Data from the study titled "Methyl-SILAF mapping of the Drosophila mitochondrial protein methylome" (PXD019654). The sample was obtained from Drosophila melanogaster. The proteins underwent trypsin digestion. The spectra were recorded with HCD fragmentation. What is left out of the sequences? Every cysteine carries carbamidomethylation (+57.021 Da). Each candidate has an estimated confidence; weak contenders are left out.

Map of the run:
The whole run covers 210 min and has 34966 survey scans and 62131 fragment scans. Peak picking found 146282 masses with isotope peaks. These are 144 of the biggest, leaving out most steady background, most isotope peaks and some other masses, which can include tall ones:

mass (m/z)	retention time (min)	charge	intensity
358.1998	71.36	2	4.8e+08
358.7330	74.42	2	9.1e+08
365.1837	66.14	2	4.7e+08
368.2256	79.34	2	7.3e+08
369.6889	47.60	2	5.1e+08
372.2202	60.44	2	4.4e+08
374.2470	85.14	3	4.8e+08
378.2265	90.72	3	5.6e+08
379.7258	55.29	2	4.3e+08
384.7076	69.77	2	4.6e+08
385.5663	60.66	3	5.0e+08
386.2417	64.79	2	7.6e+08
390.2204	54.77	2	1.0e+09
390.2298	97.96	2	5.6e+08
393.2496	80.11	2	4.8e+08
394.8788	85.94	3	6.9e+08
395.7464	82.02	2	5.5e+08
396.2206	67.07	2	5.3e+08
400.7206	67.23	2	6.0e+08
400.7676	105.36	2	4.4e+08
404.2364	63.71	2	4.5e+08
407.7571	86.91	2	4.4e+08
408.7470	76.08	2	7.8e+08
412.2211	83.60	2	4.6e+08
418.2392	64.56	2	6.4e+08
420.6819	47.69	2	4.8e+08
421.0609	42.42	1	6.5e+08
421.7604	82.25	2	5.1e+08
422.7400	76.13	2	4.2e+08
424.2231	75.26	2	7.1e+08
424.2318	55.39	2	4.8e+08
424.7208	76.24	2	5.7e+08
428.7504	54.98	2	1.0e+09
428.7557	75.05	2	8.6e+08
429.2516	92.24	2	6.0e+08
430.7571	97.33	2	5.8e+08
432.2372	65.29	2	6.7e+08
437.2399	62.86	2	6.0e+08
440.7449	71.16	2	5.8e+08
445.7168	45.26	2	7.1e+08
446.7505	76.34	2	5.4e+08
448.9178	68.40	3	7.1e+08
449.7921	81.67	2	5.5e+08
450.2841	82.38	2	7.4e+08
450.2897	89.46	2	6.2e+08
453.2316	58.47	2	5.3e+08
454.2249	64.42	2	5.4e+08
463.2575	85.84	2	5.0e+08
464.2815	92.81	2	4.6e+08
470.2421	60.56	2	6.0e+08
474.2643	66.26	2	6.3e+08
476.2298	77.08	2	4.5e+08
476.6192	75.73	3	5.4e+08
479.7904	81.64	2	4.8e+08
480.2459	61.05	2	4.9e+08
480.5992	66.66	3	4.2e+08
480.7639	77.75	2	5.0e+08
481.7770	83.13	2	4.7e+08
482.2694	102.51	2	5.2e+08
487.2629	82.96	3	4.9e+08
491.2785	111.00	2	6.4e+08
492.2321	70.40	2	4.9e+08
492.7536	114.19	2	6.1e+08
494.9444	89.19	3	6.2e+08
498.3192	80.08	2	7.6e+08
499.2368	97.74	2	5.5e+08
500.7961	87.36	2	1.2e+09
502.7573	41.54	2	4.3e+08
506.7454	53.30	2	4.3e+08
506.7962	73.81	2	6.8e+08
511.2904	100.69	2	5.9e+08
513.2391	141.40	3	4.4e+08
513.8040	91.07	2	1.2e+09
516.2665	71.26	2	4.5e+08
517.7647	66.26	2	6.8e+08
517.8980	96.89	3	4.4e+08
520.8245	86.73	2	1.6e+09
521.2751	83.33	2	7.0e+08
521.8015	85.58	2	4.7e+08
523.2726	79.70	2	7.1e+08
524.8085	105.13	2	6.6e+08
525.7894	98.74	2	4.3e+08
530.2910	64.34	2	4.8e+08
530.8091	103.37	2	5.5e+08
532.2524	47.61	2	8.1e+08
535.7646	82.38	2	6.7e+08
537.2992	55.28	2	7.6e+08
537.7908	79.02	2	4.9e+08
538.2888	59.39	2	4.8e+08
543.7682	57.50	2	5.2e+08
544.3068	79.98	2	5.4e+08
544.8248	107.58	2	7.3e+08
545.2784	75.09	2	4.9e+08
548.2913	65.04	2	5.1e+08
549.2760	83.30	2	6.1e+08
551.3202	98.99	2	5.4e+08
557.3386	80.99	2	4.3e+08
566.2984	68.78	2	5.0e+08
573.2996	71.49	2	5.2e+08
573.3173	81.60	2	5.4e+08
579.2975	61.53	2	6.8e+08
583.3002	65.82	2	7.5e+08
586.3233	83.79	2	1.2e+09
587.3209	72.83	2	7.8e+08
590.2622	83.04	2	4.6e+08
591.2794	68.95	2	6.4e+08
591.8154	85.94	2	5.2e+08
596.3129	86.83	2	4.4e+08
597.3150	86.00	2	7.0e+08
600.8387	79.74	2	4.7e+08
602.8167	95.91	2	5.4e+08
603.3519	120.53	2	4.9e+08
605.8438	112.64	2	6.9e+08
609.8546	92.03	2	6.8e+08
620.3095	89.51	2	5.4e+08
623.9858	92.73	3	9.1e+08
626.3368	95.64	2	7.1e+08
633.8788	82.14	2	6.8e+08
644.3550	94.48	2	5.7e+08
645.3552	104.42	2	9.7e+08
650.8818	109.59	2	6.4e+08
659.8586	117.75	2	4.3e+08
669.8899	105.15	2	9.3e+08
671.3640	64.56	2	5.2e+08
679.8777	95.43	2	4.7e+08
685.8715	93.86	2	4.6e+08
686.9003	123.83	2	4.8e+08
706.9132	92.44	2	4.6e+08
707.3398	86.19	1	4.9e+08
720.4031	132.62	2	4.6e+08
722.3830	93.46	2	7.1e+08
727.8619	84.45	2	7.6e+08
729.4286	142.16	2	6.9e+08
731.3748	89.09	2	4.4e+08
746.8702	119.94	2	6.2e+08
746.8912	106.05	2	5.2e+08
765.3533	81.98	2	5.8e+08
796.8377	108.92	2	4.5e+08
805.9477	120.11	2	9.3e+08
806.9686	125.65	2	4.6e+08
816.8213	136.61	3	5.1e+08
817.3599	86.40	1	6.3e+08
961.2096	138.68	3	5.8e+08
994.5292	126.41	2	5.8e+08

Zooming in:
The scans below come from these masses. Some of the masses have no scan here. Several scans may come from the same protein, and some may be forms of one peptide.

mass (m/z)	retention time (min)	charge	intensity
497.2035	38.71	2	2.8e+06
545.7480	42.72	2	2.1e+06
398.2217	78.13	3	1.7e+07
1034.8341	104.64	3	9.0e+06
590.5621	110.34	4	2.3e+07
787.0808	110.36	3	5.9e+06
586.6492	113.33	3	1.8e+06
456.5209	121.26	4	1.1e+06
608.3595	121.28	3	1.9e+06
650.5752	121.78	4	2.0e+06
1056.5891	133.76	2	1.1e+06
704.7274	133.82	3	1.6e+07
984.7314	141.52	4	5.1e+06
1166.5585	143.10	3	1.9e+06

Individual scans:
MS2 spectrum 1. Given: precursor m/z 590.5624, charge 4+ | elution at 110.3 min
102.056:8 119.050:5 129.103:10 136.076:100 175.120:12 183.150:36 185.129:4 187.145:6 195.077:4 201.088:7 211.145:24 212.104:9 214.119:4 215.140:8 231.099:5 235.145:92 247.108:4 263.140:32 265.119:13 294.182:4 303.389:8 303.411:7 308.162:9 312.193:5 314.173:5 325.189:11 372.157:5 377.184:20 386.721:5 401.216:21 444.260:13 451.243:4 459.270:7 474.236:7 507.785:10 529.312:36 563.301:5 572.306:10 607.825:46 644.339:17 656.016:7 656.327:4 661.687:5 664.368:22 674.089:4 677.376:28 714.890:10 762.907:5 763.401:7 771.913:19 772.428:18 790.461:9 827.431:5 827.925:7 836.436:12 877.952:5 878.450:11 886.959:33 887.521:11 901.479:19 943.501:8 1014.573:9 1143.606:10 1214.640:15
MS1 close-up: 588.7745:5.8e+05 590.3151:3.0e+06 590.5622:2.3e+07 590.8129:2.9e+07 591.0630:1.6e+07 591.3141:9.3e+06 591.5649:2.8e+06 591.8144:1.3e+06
Peaks accounted for:
mz,ion
175.120,y1 +R
401.216,y3 +PE
529.312,y4 +K
644.339,y5 +D
772.428,y6 +K
386.721,y6^2+
901.479,y7 +E
451.243,y7^2+
507.785,y8^2+ +I
1143.606,y9 +E
572.306,y9^2+
1214.640,y10 +A
607.825,y10^2+
664.368,y11^2+ +L
714.890,y12^2+ +T
771.913,y13^2+ +N
836.436,y14^2+ +E
886.959,y15^2+ +T
943.501,y16^2+ +L
661.687,y17^3+ +P
263.140,b2 +YV
377.184,b3 +N
474.236,b4 +P
563.301,y9-18^2+
762.907,y13-18^2+
763.401,y13-17^2+
827.431,y14-18^2+
827.925,y14-17^2+
877.952,y15-18^2+
878.450,y15-17^2+
235.145,a2
183.150,int. PL-28
185.129,int. LA
187.145,int. LT-28
201.088,int. AE
211.145,int. PL
212.104,int. NP
214.119,int. VN
215.140,int. LT
231.099,int. TE
294.182,int. PLT-18
312.193,int. PLT
314.173,int. LAE
325.189,int. NPL
656.327,int. PLTENT
102.056,imm. E
136.076,imm. Y
Possible identities: {"YVNPLTENTLAEIEKDKPER": "99%"}
From: Ferrochelatase, mitochondrial (FeCh, Q9V9S8)

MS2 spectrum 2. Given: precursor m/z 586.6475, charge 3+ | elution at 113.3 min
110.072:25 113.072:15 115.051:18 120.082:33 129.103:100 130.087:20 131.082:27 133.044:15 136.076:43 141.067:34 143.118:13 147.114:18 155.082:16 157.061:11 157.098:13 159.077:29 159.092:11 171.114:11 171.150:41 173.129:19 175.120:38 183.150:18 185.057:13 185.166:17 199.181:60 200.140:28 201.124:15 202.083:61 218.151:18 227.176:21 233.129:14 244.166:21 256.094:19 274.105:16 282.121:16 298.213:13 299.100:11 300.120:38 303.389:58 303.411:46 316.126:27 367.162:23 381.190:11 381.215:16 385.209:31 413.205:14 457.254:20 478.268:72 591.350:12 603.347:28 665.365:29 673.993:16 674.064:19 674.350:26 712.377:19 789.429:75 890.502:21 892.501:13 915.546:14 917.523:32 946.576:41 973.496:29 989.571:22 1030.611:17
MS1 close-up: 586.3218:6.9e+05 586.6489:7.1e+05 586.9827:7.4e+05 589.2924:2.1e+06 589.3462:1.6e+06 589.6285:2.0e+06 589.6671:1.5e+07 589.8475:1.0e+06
Peaks accounted for:
mz,ion
175.120,y1 +R
603.347,y5
789.429,y6 +W
917.523,y7 +K
1030.611,y8 +I
665.365,y11^2+ +PSD
202.083,b2 +SN
316.126,b3 +N
185.057,b2-17
299.100,b3-17
300.120,int. PSD
413.205,int. LPSD
159.092,imm. W
Possible identities: {"SNNLPSDIKWSIIDR": "99%"}
From: Ferrochelatase, mitochondrial (FeCh, Q9V9S8)

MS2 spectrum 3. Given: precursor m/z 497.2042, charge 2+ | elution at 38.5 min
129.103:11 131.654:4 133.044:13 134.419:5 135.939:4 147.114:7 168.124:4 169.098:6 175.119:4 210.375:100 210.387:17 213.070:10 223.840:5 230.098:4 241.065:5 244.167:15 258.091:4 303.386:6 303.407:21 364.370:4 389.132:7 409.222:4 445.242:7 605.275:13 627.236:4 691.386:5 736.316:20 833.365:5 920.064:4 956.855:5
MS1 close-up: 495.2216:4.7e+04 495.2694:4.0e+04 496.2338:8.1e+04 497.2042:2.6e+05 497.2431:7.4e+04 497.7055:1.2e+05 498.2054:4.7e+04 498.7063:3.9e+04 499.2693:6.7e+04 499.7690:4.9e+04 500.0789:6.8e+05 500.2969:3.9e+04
Peaks accounted for:
mz,ion
147.114,y1 +K
244.167,y2 +P
445.242,y4 +SN
605.275,y5 +C
736.316,y6 +M
833.365,y7 +P
258.091,b2 +CP
389.132,b3 +M
129.103,y1-18
133.044,a1
230.098,a2
Possible identities: {"CPMCSNPK": "99%"}
From: Ferrochelatase, mitochondrial (FeCh, Q9V9S8)

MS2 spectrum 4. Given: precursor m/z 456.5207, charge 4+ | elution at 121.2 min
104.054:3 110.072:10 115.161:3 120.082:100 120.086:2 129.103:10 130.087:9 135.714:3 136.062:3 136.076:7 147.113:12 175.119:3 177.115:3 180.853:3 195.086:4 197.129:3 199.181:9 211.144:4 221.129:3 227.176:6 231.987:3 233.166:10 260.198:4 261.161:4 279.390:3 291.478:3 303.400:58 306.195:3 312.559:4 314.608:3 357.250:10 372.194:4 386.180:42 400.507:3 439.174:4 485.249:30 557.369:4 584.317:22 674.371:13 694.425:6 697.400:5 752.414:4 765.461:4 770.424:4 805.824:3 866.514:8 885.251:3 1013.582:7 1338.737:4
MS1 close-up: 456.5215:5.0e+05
Peaks accounted for:
mz,ion
147.113,y1 +K
260.198,y2 +L
357.250,y3 +P
557.369,y5 +SL
694.425,y6 +H
765.461,y7 +A
866.514,y8 +T
1013.582,y9 +F
386.180,b3 +RND
485.249,b4 +V
584.317,b5 +V
697.400,b6 +I
129.103,y1-18
130.087,y1-17
199.181,int. IL-28
211.144,int. LP
227.176,int. IL
233.166,int. LF-28
261.161,int. LF
110.072,imm. H
120.082,imm. F
Possible identities: {"RNDVVILFTAHSLPLK": "99%"}
From: Ferrochelatase, mitochondrial (FeCh, Q9V9S8)

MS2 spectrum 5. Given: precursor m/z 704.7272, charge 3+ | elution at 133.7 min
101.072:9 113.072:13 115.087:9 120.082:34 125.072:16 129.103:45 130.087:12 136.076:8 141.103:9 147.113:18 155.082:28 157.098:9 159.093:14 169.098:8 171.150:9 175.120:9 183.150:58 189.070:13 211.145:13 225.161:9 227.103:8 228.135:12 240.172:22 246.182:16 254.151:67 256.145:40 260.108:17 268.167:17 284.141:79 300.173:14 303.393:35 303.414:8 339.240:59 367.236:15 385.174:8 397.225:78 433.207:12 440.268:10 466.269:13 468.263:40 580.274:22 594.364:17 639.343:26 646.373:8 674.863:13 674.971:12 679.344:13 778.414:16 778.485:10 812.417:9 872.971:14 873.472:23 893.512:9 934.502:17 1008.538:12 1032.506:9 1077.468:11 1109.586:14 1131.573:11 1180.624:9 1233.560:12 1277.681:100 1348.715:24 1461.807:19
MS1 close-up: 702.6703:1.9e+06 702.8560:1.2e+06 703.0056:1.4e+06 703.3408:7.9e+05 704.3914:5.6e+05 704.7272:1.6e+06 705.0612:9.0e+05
Peaks accounted for:
mz,ion
147.113,y1 +K
246.182,y2 +V
466.269,y4 +GY
594.364,y5 +K
778.485,y7 +AI
893.512,y8 +D
1008.538,y9 +D
1109.586,y10 +T
1180.624,y11 +A
1277.681,y12 +P
639.343,y12^2+
1348.715,y13 +A
674.863,y13^2+
1461.807,y14 +L
872.971,y16^2+ +PW
157.098,b2 +VG
254.151,b3 +P
367.236,b4 +L
130.087,y1-17
129.103,a2
339.240,a4
268.167,int. GPL
385.174,int. PATD
397.225,int. LPW
468.263,int. PWLA
136.076,imm. Y
159.093,imm. W
873.472,y16^2+ 13C
Possible identities: {"VGPLPWLAPATDDAIKGYVK picked at isotope +1": "99%"}
From: Ferrochelatase, mitochondrial (FeCh, Q9V9S8)

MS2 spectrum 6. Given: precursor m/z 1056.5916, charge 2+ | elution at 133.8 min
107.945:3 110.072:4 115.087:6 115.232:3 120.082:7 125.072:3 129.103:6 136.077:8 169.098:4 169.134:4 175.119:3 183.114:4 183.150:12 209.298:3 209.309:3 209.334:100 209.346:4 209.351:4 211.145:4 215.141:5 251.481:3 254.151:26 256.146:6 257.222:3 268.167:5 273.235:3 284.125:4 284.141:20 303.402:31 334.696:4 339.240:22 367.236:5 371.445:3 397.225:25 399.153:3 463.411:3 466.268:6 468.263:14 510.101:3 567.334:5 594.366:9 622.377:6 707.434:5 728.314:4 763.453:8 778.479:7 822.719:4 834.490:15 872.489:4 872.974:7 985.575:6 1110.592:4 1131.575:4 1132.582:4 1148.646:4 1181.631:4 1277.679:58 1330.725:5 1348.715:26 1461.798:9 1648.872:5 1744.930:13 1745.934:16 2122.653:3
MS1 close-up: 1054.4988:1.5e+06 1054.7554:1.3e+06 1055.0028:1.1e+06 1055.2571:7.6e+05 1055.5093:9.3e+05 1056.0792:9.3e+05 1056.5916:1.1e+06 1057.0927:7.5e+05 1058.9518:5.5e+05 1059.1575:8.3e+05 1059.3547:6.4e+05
Peaks accounted for:
mz,ion
466.268,y4
594.366,y5 +K
778.479,y7 +AI
1277.679,y12
1348.715,y13 +A
1461.798,y14 +L
1744.930,y16 +PW
872.974,y16^2+
254.151,b3 +VGP
367.236,b4 +L
763.453,b7 +PWL
834.490,b8 +A
129.103,a2
339.240,a4
268.167,int. GPL
397.225,int. LPW
468.263,int. PWLA
136.077,imm. Y
1745.934,y16 13C
Possible identities: {"VGPLPWLAPATDDAIKGYVK picked at isotope +1": "90%"}
From: Ferrochelatase, mitochondrial (FeCh, Q9V9S8)

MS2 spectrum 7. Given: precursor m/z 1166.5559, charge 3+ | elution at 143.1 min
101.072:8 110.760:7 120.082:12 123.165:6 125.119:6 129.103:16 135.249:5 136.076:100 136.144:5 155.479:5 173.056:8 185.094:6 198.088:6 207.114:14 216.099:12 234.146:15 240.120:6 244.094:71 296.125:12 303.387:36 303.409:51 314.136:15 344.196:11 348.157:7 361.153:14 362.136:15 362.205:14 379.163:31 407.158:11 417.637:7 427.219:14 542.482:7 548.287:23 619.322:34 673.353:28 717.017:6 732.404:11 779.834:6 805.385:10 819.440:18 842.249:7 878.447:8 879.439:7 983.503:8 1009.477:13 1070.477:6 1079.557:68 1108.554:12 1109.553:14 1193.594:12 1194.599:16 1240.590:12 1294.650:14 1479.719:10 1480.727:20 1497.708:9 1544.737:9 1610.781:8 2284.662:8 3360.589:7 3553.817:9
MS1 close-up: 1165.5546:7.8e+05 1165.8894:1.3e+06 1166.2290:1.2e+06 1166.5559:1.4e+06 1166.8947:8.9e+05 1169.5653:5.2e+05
Peaks accounted for:
mz,ion
234.146,y2 +SK
362.205,y3 +Q
548.287,y4 +W
619.322,y5 +A
732.404,y6 +L
819.440,y7 +S
1079.557,y9 +PY
1193.594,y10 +N
1294.650,y11 +T
1479.719,y13 +GQ
173.056,b2 +GD
244.094,b3 +A
407.158,b4 +Y
129.103,y1-18
344.196,y3-18
216.099,a3
379.163,a4
185.094,int. PS
296.125,int. PSE-18
314.136,int. PSE
348.157,int. YPS
427.219,int. PSEI
101.072,imm. Q
136.076,imm. Y
1194.599,y10 13C
1480.727,y13 13C
Possible identities: {"GDAYPSEIGASVHMVMQELGQTNPYSLAWQSK picked at isotope +3": "80%", "GDAYPSEIGASVHMVMQELGQ(+0.98)TNPYSLAWQSK picked at isotope +2": "5%"}
The 1 Da shift has two readings: isotope or deamidation.
From: Ferrochelatase, mitochondrial (FeCh, Q9V9S8)

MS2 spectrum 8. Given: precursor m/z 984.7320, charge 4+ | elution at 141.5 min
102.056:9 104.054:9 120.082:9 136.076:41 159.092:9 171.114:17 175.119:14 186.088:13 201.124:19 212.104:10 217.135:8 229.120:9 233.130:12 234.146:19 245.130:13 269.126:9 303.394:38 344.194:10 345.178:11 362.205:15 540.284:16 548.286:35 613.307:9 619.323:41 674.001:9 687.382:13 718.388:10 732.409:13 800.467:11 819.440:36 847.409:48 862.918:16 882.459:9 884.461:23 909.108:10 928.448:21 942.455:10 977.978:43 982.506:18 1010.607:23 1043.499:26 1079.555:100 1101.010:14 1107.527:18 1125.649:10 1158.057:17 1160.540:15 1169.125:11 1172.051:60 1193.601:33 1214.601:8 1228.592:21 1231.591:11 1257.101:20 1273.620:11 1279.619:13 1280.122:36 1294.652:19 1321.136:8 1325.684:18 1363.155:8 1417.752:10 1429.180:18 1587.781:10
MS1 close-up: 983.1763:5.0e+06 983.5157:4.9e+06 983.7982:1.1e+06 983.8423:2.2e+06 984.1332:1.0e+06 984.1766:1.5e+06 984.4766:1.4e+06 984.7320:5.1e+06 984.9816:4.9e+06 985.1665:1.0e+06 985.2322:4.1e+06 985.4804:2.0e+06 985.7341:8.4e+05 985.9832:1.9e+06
Peaks accounted for:
mz,ion
234.146,y2 +SK
362.205,y3 +Q
548.286,y4 +W
619.323,y5 +A
732.409,y6 +L
819.440,y7 +S
982.506,y8 +Y
1079.555,y9 +P
540.284,y9^2+
1193.601,y10 +N
1294.652,y11 +T
171.114,b2 +AV
613.307,b6
847.409,b8 +AY
1160.540,b11 +PSE
1273.620,b12 +I
1587.781,b16
862.918,b17^2+ +H
928.448,b18^2+ +M
977.978,b19^2+ +V
1043.499,b20^2+ +M
1107.527,b21^2+ +Q
1172.051,b22^2+ +E
1228.592,b23^2+ +L
1257.101,b24^2+ +G
1321.136,b25^2+ +Q
344.194,y3-18
345.178,y3-17
1363.155,b26-17^2+
186.088,int. GQ
201.124,int. SL
212.104,int. NP
102.056,imm. E
104.054,imm. M
136.076,imm. Y
159.092,imm. W
Possible identities: {"AVNRGDAYPSEIGASVHMVMQELGQTNPYSLAWQSK picked at isotope +1": "98%"}
From: Ferrochelatase, mitochondrial (FeCh, Q9V9S8)

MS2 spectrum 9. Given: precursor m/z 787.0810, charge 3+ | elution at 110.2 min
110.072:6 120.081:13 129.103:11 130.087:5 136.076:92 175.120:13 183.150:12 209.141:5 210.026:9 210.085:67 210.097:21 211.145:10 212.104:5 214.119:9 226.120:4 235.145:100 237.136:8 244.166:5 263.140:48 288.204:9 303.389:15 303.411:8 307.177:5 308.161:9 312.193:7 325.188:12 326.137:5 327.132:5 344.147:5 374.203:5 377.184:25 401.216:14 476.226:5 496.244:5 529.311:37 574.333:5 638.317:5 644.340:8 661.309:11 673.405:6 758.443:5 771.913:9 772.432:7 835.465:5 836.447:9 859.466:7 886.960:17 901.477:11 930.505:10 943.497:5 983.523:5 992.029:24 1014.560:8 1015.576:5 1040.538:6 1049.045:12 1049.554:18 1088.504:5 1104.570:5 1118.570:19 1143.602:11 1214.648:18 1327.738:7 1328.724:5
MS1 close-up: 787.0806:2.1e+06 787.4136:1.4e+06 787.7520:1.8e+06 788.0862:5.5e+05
The same neutral mass as scan 1, in a different charge state and at about the same time. Recurring here: scan 1's y5, y6, y7, y9, y10, y13^2+, y15^2+ and y16^2+.
Peaks accounted for:
mz,ion
175.120,y1 +R
401.216,y3 +PE
529.311,y4 +K
644.340,y5 +D
772.432,y6 +K
901.477,y7 +E
1014.560,y8 +I
1143.602,y9 +E
1214.648,y10 +A
1327.738,y11 +L
771.913,y13^2+ +NT
886.960,y15^2+ +TE
943.497,y16^2+ +L
992.029,y17^2+ +P
1049.045,y18^2+ +N
263.140,b2 +YV
377.184,b3 +N
983.523,y17-17^2+
1040.538,y18-17^2+
235.145,a2
183.150,int. PL-28
211.145,int. PL
212.104,int. NP
214.119,int. VN
312.193,int. PLT
325.188,int. NPL
136.076,imm. Y
1049.554,y18^2+ 13C
Possible identities: {"YVNPLTENTLAEIEKDKPER": "99%"}
From: Ferrochelatase, mitochondrial (FeCh, Q9V9S8)

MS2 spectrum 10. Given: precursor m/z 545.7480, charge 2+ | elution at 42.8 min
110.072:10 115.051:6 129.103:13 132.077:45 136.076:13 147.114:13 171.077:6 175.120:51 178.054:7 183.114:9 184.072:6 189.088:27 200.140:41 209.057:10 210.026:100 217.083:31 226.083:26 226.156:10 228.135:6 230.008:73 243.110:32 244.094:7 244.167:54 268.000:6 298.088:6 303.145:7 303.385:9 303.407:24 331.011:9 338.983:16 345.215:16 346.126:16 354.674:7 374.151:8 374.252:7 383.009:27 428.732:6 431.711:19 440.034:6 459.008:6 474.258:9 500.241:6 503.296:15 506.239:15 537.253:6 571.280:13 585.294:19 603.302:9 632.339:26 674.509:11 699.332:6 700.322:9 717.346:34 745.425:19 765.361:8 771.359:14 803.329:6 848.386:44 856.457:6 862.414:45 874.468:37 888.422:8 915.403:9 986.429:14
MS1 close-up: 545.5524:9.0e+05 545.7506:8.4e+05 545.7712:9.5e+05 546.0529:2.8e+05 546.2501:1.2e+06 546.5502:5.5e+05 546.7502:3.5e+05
Peaks accounted for:
mz,ion
147.114,y1 +K
244.167,y2 +P
345.215,y3 +T
474.258,y4 +E
603.302,y5 +E
717.346,y6 +N
848.386,y7 +M
243.110,b2 +NQ
374.151,b3 +M
129.103,y1-18
226.156,y2-18
585.294,y5-18
699.332,y6-18
700.322,y6-17
226.083,b2-17
Possible identities: {"NQMNEETPK": "99%"}
From: Large ribosomal subunit protein uL10m (mRpL10, Q9VPL3)

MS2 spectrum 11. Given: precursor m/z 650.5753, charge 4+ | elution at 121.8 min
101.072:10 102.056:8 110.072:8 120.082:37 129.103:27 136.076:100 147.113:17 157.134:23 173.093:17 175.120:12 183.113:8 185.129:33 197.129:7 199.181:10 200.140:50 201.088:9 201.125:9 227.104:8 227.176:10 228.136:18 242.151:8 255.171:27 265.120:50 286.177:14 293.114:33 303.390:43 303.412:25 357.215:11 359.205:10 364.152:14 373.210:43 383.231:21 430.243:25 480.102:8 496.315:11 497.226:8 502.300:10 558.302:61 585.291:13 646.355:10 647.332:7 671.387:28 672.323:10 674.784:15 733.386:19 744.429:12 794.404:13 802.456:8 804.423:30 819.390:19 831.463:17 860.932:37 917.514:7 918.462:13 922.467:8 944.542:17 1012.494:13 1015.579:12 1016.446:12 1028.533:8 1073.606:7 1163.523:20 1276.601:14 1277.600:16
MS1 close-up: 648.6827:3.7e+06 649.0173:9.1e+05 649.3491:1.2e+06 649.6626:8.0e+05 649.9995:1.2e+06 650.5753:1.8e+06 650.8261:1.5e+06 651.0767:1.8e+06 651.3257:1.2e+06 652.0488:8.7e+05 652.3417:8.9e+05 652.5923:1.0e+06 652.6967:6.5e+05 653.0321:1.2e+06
Peaks accounted for:
mz,ion
147.113,y1 +K
373.210,y3 +PE
585.291,y5 +PD
672.323,y6 +S
819.390,y7 +F
918.462,y8 +V
1012.494,y17^2+
293.114,b2 +YE
364.152,b3 +A
129.103,y1-18
265.120,a2
102.056,imm. E
110.072,imm. H
120.082,imm. F
136.076,imm. Y
Possible identities: {"YEAIVPLFHSNHCIVFSPDPEK": "90%"}
From: Large ribosomal subunit protein uL10m (mRpL10, Q9VPL3)

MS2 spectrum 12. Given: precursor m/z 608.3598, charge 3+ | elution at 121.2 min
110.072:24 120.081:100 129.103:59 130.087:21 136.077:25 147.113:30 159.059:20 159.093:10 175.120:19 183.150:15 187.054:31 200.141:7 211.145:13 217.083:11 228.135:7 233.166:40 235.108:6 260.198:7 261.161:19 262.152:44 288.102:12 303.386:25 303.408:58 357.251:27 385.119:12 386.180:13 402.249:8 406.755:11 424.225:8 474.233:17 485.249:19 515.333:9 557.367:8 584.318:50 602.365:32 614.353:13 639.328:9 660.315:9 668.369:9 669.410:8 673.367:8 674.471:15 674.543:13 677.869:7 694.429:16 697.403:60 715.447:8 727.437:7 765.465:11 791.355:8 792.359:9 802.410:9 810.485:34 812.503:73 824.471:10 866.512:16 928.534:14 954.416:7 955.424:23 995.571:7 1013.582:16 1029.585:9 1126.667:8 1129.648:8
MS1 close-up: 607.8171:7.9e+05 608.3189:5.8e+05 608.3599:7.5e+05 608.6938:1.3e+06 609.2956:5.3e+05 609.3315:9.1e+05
The same neutral mass as scan 4, at another charge and at about the same time. Shared peaks include that scan's y1, y2, y3, y5, y6, y7, y8 and y9.
Peaks accounted for:
mz,ion
147.113,y1 +K
260.198,y2 +L
357.251,y3 +P
557.367,y5 +SL
694.429,y6 +H
765.465,y7 +A
866.512,y8 +T
1013.582,y9 +F
1126.667,y10 +L
386.180,b3 +RND
485.249,b4 +V
584.318,b5 +V
697.403,b6 +I
810.485,b7 +L
1129.648,b10 +FTA
129.103,y1-18
130.087,y1-17
995.571,y9-18
668.369,b12-18^2+
669.410,a6
110.072,imm. H
120.081,imm. F
Possible identities: {"RNDVVILFTAHSLPLK": "99%"}
From: Ferrochelatase, mitochondrial (FeCh, Q9V9S8)

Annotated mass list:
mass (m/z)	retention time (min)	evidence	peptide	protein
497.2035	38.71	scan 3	CPMCSNPK	FeCh
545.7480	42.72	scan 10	NQMNEETPK	mRpL10
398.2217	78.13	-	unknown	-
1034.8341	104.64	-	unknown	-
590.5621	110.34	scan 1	YVNPLTENTLAEIEKDKPER	FeCh
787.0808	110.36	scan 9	YVNPLTENTLAEIEKDKPER	FeCh
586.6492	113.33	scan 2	SNNLPSDIKWSIIDR	FeCh
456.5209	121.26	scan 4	RNDVVILFTAHSLPLK	FeCh
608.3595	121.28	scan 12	RNDVVILFTAHSLPLK	FeCh
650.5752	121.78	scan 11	YEAIVPLFHSNHCIVFSPDPEK	mRpL10
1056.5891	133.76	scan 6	VGPLPWLAPATDDAIKGYVK picked at isotope +1	FeCh
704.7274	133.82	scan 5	VGPLPWLAPATDDAIKGYVK picked at isotope +1	FeCh
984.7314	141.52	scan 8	AVNRGDAYPSEIGASVHMVMQELGQTNPYSLAWQSK picked at isotope +1	FeCh
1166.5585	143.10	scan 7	GDAYPSEIGASVHMVMQELGQTNPYSLAWQSK picked at isotope +3 (uncertain)	FeCh

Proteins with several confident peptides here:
- Scans 1, 2, 3, 4, 5, 6, 7, 8, 9 and 12: 7 peptides of Ferrochelatase, mitochondrial (FeCh, Q9V9S8). These scans cover residues 125-144, 172-186, 213-284 and 363-370 of its 384 residues.
- Scans 10 and 11: 2 peptides of Large ribosomal subunit protein uL10m (mRpL10, Q9VPL3). These scans cover residues 138-159 and 238-246 of its 248 residues.